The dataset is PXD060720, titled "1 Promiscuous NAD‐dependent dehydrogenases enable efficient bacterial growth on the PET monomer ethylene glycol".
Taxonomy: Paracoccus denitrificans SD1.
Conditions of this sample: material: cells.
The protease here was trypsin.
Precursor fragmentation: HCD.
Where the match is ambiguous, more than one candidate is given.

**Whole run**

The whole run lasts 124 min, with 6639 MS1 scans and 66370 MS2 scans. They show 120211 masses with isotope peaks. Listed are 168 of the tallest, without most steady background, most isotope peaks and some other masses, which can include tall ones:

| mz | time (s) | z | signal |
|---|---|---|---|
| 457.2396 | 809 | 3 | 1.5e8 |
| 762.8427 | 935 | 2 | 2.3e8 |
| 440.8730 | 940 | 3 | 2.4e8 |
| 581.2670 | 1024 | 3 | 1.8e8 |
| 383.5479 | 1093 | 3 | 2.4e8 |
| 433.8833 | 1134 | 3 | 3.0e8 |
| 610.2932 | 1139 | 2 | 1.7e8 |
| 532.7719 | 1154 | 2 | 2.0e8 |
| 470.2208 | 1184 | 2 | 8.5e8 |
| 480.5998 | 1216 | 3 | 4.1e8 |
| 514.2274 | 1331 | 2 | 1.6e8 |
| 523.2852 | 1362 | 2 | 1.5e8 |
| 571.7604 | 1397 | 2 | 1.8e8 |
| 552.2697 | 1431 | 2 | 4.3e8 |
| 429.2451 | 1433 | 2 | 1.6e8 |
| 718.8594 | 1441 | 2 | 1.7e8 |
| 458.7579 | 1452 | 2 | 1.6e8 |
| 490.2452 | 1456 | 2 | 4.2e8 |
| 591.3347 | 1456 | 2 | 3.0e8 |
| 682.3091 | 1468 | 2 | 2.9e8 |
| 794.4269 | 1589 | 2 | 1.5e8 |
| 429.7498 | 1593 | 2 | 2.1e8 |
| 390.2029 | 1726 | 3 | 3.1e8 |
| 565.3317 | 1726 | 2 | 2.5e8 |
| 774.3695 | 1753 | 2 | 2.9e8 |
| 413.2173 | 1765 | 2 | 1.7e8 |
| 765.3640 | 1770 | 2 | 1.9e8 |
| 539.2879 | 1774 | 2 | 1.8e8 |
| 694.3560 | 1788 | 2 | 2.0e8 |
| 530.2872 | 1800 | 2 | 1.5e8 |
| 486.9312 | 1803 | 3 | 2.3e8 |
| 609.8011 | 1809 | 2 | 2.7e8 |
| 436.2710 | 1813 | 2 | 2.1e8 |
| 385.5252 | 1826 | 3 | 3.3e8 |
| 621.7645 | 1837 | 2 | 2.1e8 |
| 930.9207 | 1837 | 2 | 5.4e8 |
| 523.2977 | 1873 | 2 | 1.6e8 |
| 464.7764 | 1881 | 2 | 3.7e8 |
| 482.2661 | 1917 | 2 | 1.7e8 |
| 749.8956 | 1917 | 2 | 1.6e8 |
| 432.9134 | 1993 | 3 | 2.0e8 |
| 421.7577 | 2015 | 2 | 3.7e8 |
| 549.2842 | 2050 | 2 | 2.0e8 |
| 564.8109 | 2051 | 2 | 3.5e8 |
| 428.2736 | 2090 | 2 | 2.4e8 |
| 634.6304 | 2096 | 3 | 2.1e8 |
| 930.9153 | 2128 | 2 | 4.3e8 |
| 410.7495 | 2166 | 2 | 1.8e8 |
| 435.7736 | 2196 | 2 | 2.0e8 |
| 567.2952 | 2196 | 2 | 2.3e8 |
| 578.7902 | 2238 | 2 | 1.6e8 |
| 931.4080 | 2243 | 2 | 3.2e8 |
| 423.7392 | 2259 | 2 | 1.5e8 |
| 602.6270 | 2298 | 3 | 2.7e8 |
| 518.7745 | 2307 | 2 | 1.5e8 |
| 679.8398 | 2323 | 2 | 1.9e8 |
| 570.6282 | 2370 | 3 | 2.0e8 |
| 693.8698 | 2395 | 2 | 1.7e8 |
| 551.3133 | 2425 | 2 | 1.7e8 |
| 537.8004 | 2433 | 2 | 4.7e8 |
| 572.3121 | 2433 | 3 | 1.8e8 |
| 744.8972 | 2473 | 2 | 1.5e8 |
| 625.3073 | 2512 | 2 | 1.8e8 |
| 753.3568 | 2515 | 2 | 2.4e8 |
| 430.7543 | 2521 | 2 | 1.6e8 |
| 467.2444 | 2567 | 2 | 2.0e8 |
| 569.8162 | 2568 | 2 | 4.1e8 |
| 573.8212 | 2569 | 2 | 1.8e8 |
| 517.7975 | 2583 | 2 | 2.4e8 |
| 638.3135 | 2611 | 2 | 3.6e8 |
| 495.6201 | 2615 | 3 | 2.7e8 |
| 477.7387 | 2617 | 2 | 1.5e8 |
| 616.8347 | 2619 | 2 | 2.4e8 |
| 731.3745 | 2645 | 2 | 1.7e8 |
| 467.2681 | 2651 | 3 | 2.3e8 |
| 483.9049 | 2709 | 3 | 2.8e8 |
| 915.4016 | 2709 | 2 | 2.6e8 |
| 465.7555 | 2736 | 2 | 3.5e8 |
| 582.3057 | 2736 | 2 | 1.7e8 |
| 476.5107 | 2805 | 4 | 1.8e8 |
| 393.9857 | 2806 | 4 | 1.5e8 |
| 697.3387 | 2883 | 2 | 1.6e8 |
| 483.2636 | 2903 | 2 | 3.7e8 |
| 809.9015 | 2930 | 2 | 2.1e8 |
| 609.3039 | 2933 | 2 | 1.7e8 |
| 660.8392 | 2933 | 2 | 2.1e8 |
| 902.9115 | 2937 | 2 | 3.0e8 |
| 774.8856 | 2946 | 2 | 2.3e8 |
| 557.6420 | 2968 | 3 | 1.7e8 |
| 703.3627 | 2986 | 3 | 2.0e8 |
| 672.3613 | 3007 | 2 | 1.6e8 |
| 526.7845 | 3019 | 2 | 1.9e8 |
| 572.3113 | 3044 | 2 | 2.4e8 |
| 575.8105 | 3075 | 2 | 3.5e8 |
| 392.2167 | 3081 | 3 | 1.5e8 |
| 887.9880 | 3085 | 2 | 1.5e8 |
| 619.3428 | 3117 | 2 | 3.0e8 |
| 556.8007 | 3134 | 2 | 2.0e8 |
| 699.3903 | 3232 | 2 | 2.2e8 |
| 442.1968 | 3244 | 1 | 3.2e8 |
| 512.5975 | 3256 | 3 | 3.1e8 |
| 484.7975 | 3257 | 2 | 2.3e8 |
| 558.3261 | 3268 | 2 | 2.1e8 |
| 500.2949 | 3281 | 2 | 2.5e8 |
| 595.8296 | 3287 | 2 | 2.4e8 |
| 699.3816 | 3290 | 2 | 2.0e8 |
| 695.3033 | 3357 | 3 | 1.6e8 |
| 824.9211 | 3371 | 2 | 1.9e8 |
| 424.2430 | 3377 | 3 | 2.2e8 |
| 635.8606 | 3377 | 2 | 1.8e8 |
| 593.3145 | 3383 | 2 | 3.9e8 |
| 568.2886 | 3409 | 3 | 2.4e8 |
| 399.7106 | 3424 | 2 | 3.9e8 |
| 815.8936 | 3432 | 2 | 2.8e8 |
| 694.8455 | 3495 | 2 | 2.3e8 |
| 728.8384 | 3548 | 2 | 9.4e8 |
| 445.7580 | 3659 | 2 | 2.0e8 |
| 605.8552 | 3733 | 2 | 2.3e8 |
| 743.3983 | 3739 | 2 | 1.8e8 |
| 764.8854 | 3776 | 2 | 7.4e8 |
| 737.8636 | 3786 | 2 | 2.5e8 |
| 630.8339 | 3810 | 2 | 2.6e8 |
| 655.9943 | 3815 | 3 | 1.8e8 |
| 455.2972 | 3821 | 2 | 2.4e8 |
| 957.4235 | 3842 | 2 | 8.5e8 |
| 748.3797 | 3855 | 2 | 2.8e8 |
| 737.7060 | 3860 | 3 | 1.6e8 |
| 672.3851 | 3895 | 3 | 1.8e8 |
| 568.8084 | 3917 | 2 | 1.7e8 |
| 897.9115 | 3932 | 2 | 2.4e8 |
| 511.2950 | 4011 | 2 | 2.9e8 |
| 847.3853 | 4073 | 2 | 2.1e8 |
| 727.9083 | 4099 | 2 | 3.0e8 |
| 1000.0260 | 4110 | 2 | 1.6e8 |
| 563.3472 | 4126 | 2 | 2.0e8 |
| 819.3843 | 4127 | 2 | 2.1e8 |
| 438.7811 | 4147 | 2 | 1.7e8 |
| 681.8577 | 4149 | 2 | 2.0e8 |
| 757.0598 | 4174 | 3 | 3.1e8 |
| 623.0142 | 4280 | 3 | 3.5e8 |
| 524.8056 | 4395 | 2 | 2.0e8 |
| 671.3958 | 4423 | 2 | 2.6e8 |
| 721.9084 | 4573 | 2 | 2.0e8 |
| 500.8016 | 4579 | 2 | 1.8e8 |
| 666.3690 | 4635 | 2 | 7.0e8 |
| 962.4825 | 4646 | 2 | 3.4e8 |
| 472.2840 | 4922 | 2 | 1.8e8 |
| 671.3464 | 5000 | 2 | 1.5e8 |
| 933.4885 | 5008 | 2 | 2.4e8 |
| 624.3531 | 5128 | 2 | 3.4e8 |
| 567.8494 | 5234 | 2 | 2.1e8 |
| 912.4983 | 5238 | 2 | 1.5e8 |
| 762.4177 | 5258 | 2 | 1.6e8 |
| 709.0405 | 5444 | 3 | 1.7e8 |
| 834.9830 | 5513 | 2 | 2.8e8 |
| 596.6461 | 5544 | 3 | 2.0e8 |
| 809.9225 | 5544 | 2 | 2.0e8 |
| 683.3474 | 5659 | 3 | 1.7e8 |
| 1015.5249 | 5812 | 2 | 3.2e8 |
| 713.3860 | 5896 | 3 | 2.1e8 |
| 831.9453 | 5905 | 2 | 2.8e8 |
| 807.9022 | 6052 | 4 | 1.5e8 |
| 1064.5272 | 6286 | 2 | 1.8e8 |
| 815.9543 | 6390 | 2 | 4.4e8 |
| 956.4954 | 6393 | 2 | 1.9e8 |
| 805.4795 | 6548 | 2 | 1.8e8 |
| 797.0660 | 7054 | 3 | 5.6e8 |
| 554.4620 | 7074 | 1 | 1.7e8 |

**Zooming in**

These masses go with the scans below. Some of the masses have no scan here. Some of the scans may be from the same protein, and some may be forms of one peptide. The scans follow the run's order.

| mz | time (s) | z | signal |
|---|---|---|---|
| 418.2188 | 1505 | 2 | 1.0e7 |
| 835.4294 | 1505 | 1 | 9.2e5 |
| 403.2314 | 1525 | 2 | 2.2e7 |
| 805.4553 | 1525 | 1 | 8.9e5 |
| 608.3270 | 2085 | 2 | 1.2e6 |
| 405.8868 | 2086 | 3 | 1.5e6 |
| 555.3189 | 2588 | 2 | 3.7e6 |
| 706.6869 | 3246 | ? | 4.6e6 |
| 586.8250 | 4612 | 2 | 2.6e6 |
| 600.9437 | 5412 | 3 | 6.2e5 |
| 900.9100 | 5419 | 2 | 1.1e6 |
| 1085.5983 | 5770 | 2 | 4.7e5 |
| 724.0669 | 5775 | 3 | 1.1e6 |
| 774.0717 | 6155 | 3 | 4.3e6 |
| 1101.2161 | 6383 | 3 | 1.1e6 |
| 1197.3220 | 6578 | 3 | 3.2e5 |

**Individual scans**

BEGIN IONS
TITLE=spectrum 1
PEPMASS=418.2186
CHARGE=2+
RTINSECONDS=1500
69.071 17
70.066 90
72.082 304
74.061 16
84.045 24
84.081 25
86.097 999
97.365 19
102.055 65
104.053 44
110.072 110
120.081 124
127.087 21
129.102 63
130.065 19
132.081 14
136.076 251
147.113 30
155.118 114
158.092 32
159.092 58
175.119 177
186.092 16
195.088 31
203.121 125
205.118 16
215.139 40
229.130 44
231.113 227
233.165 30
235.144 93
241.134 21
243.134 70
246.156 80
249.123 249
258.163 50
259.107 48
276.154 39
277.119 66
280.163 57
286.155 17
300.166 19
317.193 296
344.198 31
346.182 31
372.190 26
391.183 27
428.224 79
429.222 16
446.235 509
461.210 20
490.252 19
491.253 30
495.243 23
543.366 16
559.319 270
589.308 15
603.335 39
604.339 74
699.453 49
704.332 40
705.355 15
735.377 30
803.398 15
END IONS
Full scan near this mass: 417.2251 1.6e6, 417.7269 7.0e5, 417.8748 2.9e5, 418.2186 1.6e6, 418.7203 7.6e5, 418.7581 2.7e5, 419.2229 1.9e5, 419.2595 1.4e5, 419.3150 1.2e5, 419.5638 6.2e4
Peptide call: EFIEAAR [0.99]
Protein: Oligopeptide transport system permease protein OppC (Pden_1326, A1B1N7)
Annotation:
175.12: y1
246.16: y2
317.19: y3
446.24: y4
559.32: y5
280.16: y5(2+)
277.12: b2
158.09: y1-17
229.13: y2-17
300.17: y3-17
428.22: y4-18
259.11: b2-18
372.19: b3-18
102.06: a1
249.12: a2
215.14: int IE-28
243.13: int IE
84.05: immonium E-18
86.10: immonium L/I
120.08: immonium F
Looks chimeric with: VMIVDEK (2+, m/z 417.23): y1 147.11, y2 276.15, b3 344.20, y3 391.18, y4 490.25, y5 603.34

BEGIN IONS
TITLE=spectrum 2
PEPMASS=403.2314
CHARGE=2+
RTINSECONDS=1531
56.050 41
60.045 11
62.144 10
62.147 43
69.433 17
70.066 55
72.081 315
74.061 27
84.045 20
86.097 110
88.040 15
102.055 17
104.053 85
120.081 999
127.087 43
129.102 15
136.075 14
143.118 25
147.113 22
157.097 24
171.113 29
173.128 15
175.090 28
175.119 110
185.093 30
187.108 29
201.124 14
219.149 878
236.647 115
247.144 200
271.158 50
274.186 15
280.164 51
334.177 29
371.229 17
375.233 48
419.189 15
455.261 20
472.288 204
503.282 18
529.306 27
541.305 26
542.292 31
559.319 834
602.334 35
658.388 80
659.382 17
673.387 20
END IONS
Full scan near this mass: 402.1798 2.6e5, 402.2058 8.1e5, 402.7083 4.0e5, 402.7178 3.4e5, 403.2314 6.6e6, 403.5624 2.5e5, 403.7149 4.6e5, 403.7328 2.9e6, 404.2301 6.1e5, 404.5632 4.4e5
Peptide call: FVSPTVR [0.99]
Protein: Phosphopantetheine adenylyltransferase (coaD, A1BAJ6)
Annotation:
175.12: y1
274.19: y2
375.23: y3
472.29: y4
236.65: y4(2+)
559.32: y5
280.16: y5(2+)
658.39: y6
247.14: b2
334.18: b3
455.26: y4-17
541.31: y5-18
542.29: y5-17
271.16: y5-18(2+)
219.15: a2
157.10: int SP-28
173.13: int TV-28
185.09: int SP
187.11: int VS
201.12: int TV
60.05: immonium S
70.07: immonium P
72.08: immonium V
74.06: immonium T
120.08: immonium F

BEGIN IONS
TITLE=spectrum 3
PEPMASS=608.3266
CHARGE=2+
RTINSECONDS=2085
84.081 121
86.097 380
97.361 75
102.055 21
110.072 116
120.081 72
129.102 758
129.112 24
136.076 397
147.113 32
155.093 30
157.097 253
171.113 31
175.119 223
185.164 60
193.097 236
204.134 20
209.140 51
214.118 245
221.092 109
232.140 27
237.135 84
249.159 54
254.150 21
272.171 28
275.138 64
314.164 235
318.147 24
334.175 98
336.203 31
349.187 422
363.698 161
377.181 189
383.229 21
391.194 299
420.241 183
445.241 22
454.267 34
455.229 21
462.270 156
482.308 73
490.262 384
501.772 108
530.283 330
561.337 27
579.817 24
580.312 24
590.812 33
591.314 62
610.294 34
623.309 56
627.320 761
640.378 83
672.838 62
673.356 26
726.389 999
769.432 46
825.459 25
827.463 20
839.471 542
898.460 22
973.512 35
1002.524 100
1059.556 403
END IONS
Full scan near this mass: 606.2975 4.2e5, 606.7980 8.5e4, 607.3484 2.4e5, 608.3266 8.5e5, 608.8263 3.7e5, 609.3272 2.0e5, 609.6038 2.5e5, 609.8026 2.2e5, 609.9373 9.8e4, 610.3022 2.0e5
Peptide call: GVGYIVHVSER [0.99]
Protein: Holliday junction branch migration complex subunit RuvA (ruvA, A1AZW3)
Annotation:
175.12: y1
391.19: y3
627.32: y5
314.16: y5(2+)
839.47: y7
420.24: y7(2+)
501.77: y8(2+)
1059.56: y9
530.28: y9(2+)
579.82: y10(2+)
157.10: b2
214.12: b3
377.18: b4
490.26: b5
726.39: b7
363.70: b7(2+)
825.46: b8
610.29: y5-17
129.10: a2
349.19: a4
462.27: a5
193.10: int GY-28
209.14: int VH-28
221.09: int GY
237.14: int VH
334.18: int GYI
336.20: int VHV
86.10: immonium L/I
102.06: immonium E
110.07: immonium H
129.11: immonium R
136.08: immonium Y

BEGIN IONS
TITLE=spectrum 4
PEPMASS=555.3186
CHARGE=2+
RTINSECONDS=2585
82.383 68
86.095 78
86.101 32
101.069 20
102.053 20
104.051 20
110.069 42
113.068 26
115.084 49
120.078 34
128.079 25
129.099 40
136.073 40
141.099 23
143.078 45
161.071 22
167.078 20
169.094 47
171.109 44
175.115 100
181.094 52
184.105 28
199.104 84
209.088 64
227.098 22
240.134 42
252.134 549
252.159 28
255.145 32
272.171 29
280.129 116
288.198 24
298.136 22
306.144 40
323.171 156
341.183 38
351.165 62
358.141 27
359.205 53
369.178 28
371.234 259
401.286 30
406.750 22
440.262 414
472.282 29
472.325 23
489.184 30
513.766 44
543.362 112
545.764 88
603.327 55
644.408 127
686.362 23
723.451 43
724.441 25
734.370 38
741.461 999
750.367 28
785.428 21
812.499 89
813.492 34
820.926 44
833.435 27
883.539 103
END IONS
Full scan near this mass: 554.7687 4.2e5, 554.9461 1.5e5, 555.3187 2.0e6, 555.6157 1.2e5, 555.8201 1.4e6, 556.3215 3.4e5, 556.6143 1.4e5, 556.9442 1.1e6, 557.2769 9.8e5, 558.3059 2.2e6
Peptide call: EPAAPTAALIR [0.99]
Protein: Holliday junction branch migration complex subunit RuvA (ruvA, A1AZW3)
Annotation:
288.20: y2
401.29: y3
472.33: y4
543.36: y5
644.41: y6
741.46: y7
371.23: y7(2+)
812.50: y8
406.75: y8(2+)
883.54: y9
227.10: b2
298.14: b3
369.18: b4
723.45: y7-18
724.44: y7-17
209.09: b2-18
280.13: b3-18
351.17: b4-18
199.10: a2
341.18: a4
240.13: int PAA
86.10: immonium L/I

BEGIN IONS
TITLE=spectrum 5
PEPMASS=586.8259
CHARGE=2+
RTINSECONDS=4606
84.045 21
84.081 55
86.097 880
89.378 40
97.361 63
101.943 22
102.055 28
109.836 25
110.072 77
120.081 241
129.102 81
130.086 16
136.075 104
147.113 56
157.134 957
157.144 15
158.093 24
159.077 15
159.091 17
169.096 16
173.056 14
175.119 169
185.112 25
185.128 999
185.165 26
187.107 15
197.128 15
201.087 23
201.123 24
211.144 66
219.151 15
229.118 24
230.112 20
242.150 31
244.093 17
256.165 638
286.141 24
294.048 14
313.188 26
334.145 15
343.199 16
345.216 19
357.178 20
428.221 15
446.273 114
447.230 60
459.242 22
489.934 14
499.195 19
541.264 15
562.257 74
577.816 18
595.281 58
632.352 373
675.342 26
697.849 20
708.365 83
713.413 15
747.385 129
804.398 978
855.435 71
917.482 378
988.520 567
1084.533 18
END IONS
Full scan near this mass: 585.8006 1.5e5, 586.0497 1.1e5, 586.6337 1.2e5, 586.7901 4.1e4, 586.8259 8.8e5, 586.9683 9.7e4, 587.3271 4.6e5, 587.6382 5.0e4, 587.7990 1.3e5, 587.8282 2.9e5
Peptide call: ALALGDWSALR [0.99]
Protein: Holliday junction branch migration complex subunit RuvA (ruvA, A1AZW3)
Annotation:
175.12: y1
446.27: y4
632.35: y5
747.39: y6
804.40: y7
917.48: y8
459.24: y8(2+)
988.52: y9
185.13: b2
256.17: b3
158.09: y1-17
157.13: a2
577.82: prec-18(2+)
159.08: int SA
173.06: int GD
242.15: int ALG
286.14: int LGD
357.18: int ALGD
86.10: immonium L/I
159.09: immonium W

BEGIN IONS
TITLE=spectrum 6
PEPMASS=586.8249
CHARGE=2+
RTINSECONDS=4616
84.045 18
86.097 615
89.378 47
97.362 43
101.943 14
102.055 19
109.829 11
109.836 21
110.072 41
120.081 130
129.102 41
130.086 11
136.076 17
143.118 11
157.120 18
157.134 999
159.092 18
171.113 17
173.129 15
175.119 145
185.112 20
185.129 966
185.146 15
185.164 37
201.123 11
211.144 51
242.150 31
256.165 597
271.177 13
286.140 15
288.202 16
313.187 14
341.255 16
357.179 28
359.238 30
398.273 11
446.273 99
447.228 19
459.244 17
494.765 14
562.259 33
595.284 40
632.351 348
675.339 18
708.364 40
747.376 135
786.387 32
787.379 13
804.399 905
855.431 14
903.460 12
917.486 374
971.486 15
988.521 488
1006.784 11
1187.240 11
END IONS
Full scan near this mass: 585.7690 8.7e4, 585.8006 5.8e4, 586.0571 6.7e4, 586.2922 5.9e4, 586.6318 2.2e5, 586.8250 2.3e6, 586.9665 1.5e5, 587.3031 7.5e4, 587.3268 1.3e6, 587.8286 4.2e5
Same precursor as scan 5 and at about the same time. Shared peaks include that scan's y1, y4, y5, y6, y7, y8, y8(2+) and y9.
Peptide call: ALALGDWSALR [0.99]
Protein: Holliday junction branch migration complex subunit RuvA (ruvA, A1AZW3)
Annotation:
175.12: y1
288.20: y2
359.24: y3
446.27: y4
632.35: y5
747.38: y6
804.40: y7
917.49: y8
459.24: y8(2+)
988.52: y9
494.77: y9(2+)
185.13: b2
256.17: b3
271.18: y2-17
786.39: y7-18
787.38: y7-17
971.49: y9-17
157.13: a2
143.12: int LG-28
171.11: int LG
242.15: int ALG
286.14: int LGD
357.18: int ALGD
86.10: immonium L/I
159.09: immonium W

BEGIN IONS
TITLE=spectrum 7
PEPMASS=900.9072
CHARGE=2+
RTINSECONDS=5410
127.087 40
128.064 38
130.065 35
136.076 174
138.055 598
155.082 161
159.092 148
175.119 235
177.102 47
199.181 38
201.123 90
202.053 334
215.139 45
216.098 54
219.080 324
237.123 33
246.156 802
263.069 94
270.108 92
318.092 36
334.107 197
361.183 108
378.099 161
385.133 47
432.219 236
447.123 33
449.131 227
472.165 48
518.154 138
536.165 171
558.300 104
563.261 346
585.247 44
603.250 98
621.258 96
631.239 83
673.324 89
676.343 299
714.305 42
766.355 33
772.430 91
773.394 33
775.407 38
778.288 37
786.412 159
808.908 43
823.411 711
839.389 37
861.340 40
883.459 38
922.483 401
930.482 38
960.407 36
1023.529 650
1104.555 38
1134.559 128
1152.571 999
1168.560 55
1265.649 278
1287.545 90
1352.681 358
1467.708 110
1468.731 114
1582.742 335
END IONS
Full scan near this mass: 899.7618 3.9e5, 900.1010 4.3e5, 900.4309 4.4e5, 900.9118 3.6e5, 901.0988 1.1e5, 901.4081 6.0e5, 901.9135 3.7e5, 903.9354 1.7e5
Peptide call: AM[+15.9949]DDSIETVFLMADAR [0.99]
Protein: Phosphopantetheine adenylyltransferase (coaD, A1BAJ6)
Annotation:
175.12: y1
246.16: y2
361.18: y3
432.22: y4
563.26: y5
676.34: y6
823.41: y7
922.48: y8
1023.53: y9
1152.57: y10
1265.65: y11
1352.68: y12
1467.71: y13
1582.74: y14
219.08: b2
334.11: b3
449.13: b4
536.17: b5
778.29: b7
1134.56: y10-18
155.08: b2-64
270.11: b3-64
385.13: b4-64
472.17: b5-64
518.15: b5-18
585.25: b6-64
631.24: b6-18
960.41: b9-18
201.12: int SI
263.07: int M[+15.9949]D
318.09: int DDS
378.10: int M[+15.9949]DD

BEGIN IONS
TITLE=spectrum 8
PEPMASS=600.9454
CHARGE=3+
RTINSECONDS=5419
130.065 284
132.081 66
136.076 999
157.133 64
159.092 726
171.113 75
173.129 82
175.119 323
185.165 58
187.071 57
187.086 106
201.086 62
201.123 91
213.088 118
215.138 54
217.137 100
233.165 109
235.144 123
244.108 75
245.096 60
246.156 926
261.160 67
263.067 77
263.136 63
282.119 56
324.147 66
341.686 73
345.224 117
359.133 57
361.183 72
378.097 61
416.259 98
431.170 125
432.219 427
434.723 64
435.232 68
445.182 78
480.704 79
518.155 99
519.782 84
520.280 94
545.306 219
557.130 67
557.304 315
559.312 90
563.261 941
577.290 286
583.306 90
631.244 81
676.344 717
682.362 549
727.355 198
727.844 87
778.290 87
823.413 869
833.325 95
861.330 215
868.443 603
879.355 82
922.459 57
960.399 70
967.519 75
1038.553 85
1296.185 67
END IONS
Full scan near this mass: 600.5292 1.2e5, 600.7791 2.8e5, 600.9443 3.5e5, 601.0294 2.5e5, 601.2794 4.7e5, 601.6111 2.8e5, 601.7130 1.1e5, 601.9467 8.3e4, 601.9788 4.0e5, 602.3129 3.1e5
Same neutral mass as scan 7, at another charge and at about the same time. Shared peaks include that scan's b7, y1, y2, y3, y4, y5, y6 and y7.
Peptide call: AM[+15.9949]DDSIETVFLMADAR [0.99]
Protein: Phosphopantetheine adenylyltransferase (coaD, A1BAJ6)
Annotation:
175.12: y1
246.16: y2
361.18: y3
432.22: y4
563.26: y5
676.34: y6
823.41: y7
778.29: b7
518.16: b5-18
631.24: b6-18
861.33: b8-18
960.40: b9-18
378.10: int M[+15.9949]DD
Looks chimeric with: YSGHWSDLGGWDAVWHEIQR (4+, m/z 600.53): y3 416.26, b4 445.18, y4 545.31, y5 682.36, b7 833.33, y6 868.44, y8 1038.55

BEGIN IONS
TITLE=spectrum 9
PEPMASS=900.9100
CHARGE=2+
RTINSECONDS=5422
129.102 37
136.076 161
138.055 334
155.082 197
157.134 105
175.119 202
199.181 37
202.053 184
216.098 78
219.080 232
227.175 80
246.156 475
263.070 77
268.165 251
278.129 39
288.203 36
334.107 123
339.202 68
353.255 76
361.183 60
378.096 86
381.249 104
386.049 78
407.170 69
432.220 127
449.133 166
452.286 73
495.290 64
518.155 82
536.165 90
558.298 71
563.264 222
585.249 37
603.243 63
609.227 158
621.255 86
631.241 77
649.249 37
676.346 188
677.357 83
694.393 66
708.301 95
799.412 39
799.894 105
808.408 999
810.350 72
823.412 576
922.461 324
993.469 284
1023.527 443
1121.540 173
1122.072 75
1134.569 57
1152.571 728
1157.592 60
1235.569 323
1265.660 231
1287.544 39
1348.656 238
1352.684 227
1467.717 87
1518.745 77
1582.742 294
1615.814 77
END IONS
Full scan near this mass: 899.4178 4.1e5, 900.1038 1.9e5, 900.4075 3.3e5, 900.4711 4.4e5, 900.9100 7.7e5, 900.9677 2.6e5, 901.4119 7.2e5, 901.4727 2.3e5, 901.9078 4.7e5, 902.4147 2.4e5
The same precursor as scan 7 and at about the same time. The peaks in common include that scan's y6, y7, y9, y10, y11, y12, y13 and y14.
Peptide call: AM[+15.9949]DDSIETVFLMADAR [0.99]
Protein: Phosphopantetheine adenylyltransferase (coaD, A1BAJ6)
Annotation:
175.12: y1
246.16: y2
361.18: y3
432.22: y4
563.26: y5
676.35: y6
823.41: y7
1023.53: y9
1152.57: y10
1265.66: y11
1352.68: y12
1467.72: y13
1582.74: y14
219.08: b2
334.11: b3
449.13: b4
536.17: b5
649.25: b6
1134.57: y10-18
155.08: b2-64
518.16: b5-18
585.25: b6-64
631.24: b6-18
621.26: a6
263.07: int M[+15.9949]D
378.10: int M[+15.9949]DD

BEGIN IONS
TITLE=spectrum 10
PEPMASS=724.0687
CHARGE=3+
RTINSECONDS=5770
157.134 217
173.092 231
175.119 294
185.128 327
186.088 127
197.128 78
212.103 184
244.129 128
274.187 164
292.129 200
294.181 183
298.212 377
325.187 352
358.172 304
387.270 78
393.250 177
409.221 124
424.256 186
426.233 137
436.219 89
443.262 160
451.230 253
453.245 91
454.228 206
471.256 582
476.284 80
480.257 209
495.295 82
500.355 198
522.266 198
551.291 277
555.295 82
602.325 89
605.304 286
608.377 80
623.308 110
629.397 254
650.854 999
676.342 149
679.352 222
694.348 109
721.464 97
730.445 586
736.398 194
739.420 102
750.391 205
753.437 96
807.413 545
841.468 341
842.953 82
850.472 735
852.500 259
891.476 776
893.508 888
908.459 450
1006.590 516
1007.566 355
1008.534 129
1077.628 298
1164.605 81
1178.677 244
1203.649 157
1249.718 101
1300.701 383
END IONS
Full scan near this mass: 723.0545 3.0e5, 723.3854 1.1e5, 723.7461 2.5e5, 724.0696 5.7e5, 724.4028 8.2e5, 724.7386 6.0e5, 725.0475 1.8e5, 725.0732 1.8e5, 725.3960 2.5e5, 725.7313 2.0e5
Peptide call: TAANLPPAGQATALYTELLVR [0.99]
Protein: Holliday junction branch migration complex subunit RuvA (ruvA, A1AZW3)
Annotation:
175.12: y1
274.19: y2
387.27: y3
500.36: y4
629.40: y5
730.45: y6
893.51: y7
1006.59: y8
1077.63: y9
1178.68: y10
1249.72: y11
850.47: y16(2+)
173.09: b2
244.13: b3
358.17: b4
471.26: b5
736.40: b8
1164.61: b13
841.47: y16-18(2+)
453.25: b5-18
454.23: b5-17
443.26: a5
157.13: int AL-28
185.13: int AL
186.09: int AN
325.19: int NLP
451.23: int PPAGQ
522.27: int PPAGQA

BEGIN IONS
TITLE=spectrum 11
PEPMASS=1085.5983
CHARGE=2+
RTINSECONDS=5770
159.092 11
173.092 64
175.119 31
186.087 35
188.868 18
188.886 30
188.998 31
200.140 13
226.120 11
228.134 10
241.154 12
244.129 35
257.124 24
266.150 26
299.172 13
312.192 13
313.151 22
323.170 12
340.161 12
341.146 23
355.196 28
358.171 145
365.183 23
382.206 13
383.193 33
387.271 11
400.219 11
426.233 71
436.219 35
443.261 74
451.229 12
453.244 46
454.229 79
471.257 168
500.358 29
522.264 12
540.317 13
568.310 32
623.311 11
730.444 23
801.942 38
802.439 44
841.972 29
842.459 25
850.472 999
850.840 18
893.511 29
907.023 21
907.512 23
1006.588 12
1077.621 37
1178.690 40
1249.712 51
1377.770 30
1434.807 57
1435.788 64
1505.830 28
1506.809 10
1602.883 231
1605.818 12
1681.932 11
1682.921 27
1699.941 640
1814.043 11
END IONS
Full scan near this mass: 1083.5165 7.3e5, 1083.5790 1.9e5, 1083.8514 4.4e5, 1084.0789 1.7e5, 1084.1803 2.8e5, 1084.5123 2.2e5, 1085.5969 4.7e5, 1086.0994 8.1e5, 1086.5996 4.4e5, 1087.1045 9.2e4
The same neutral mass as scan 10, in a different charge state and at about the same time. The peaks in common include that scan's y4, y6, y7, y8, y9, y10, y11 and y16(2+).
Peptide call: TAANLPPAGQATALYTELLVR [0.99]
Protein: Holliday junction branch migration complex subunit RuvA (ruvA, A1AZW3)
Annotation:
175.12: y1
387.27: y3
500.36: y4
730.44: y6
893.51: y7
1006.59: y8
1077.62: y9
1178.69: y10
1249.71: y11
1377.77: y12
1434.81: y13
1505.83: y14
1602.88: y15
801.94: y15(2+)
1699.94: y16
850.47: y16(2+)
907.02: y17(2+)
173.09: b2
244.13: b3
358.17: b4
471.26: b5
568.31: b6
1681.93: y16-18
1682.92: y16-17
226.12: b3-18
340.16: b4-18
341.15: b4-17
453.24: b5-18
454.23: b5-17
443.26: a5
540.32: a6
186.09: int AN
200.14: int NL-28
228.13: int NL
257.12: int AAN
266.15: int PPA
299.17: int ANL
323.17: int PPAG
451.23: int PPAGQ
522.26: int PPAGQA
802.44: y15(2+)+i

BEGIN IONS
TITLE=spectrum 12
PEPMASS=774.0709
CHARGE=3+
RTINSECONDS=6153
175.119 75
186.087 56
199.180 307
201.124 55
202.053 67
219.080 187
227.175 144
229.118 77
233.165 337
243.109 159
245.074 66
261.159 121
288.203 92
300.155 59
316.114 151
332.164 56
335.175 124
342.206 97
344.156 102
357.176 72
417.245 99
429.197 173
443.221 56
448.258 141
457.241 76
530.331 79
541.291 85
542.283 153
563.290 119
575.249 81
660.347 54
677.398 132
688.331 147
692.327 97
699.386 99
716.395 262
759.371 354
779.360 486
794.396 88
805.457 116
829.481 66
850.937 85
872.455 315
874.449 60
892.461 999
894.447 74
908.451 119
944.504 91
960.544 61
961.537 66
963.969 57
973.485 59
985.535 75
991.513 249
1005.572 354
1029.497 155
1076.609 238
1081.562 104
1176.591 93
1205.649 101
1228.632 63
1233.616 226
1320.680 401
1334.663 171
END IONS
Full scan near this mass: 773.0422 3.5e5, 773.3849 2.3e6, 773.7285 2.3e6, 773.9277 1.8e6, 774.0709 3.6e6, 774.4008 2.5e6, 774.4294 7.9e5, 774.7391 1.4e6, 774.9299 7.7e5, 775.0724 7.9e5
Peptide call: not identified
A peptide near this m/z would explain some peaks: LFNQDIMDLFHDIPNGTTVK (3+, m/z 773.39): b2 261.16, y7 716.40, y8 829.48, y9 944.50, y10 1081.56, y11 1228.63

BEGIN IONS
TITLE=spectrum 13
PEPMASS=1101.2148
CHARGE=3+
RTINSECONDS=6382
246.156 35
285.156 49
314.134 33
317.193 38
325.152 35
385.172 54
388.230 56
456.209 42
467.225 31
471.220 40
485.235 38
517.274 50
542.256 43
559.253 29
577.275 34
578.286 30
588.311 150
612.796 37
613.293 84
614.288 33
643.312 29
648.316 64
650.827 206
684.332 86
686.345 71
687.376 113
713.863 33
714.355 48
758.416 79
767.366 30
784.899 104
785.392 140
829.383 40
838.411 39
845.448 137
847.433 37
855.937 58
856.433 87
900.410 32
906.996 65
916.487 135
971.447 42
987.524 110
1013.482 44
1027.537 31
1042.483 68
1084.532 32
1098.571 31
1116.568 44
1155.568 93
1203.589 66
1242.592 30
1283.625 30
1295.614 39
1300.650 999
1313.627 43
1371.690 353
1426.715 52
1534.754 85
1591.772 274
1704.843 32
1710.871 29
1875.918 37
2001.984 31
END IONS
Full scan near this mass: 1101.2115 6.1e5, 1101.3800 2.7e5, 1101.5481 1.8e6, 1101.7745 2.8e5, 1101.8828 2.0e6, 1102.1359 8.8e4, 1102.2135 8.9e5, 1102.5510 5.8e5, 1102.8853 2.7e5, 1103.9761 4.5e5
Peptide call: AAPSSAQATADALSALGNLGYAPSEAASAVAEAAAR [0.99]
Protein: Holliday junction branch migration complex subunit RuvA (ruvA, A1AZW3)
Annotation:
246.16: y2
317.19: y3
388.23: y4
517.27: y5
588.31: y6
687.38: y7
758.42: y8
845.45: y9
916.49: y10
987.52: y11
1116.57: y12
1203.59: y13
1300.65: y14
650.83: y14(2+)
1371.69: y15
686.35: y15(2+)
1534.75: y16
1591.77: y17
1704.84: y18
1875.92: y20
485.24: b6
613.29: b7
684.33: b8
971.45: b11
1042.48: b12
1155.57: b13
1242.59: b14
1313.63: b15
1426.72: b16
1710.87: b19
2001.98: b22
1283.63: y14-17
467.23: b6-18
767.37: b9-18
838.41: b10-18
1295.61: b15-18
285.16: int LGN
314.13: int PSE
385.17: int APSE
456.21: int PSEAA
471.22: int PSSAQ
542.26: int PSSAQA

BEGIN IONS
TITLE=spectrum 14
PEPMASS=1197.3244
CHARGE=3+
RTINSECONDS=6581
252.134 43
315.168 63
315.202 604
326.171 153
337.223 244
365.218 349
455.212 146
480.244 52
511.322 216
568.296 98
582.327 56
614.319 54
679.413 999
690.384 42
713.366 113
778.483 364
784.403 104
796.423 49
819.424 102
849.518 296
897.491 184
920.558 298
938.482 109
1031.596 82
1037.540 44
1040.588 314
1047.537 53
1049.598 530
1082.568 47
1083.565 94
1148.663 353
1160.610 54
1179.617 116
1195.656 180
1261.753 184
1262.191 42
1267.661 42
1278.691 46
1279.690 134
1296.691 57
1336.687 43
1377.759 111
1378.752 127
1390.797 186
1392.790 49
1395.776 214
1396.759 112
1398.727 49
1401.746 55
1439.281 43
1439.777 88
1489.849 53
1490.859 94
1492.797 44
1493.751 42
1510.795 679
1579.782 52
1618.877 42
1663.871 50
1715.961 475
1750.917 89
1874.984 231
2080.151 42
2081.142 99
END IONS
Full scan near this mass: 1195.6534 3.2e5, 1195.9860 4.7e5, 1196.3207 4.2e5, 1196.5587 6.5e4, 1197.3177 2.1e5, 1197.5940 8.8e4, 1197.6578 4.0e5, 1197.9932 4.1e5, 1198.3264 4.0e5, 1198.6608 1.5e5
Peptide call: DKAPAVMALGGALTVDPGPLPEVELVEAAVPAPVPAK [0.99]
Protein: Holliday junction branch migration complex subunit RuvA (ruvA, A1AZW3)
Annotation:
315.20: y3
511.32: y5
679.41: y7
778.48: y8
849.52: y9
920.56: y10
1049.60: y11
1148.66: y12
1261.75: y13
1390.80: y14
1489.85: y15
1715.96: y17
2080.15: y21
1040.59: y21(2+)
315.17: b3
582.33: b6
713.37: b7
784.40: b8
897.49: b9
1082.57: b12
1195.66: b13
1296.69: b14
1395.78: b15
1510.80: b16
1874.98: b20
1031.60: y11-18
1278.69: b14-18
1279.69: b14-17
1377.76: b15-18
1378.75: b15-17
1492.80: b16-18
1493.75: b16-17
1262.19: b26-18(2+)
252.13: int PGP
326.17: int PEV
365.22: int PGPL
455.21: int PEVE
568.30: int PEVEL
1490.86: y15+i
2081.14: y21+i

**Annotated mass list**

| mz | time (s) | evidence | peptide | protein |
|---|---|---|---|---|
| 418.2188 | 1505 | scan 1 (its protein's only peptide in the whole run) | EFIEAAR | Oligopeptide transport system permease protein OppC (A1B1N7) (rests on one peptide) |
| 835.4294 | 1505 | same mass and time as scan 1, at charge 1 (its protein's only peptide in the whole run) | EFIEAAR | Oligopeptide transport system permease protein OppC (A1B1N7) (rests on one peptide) |
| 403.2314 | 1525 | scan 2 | FVSPTVR | coaD |
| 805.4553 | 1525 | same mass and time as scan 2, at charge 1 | FVSPTVR | coaD |
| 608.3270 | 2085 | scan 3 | GVGYIVHVSER | ruvA |
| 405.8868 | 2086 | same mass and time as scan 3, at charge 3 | GVGYIVHVSER | ruvA |
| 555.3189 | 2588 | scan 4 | EPAAPTAALIR | ruvA |
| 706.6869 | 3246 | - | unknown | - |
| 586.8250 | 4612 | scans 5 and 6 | ALALGDWSALR | ruvA |
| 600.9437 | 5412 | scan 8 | AM[+15.9949]DDSIETVFLMADAR | coaD |
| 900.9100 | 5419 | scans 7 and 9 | AM[+15.9949]DDSIETVFLMADAR | coaD |
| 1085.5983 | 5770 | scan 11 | TAANLPPAGQATALYTELLVR | ruvA |
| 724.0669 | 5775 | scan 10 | TAANLPPAGQATALYTELLVR | ruvA |
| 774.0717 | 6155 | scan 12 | unknown | - |
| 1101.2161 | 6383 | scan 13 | AAPSSAQATADALSALGNLGYAPSEAASAVAEAAAR | ruvA |
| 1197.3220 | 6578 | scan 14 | DKAPAVMALGGALTVDPGPLPEVELVEAAVPAPVPAK | ruvA |

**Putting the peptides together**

- Scans 2, 7, 8 and 9: 2 peptides of Phosphopantetheine adenylyltransferase (coaD, A1BAJ6). These scans cover residues 112-127 and 149-155 of its 164 residues.
- Scans 3, 4, 5, 6, 10, 11, 13 and 14: 6 peptides of Holliday junction branch migration complex subunit RuvA (ruvA, A1AZW3). These scans cover residues 23-54, 101-111 and 130-213 of its 223 residues.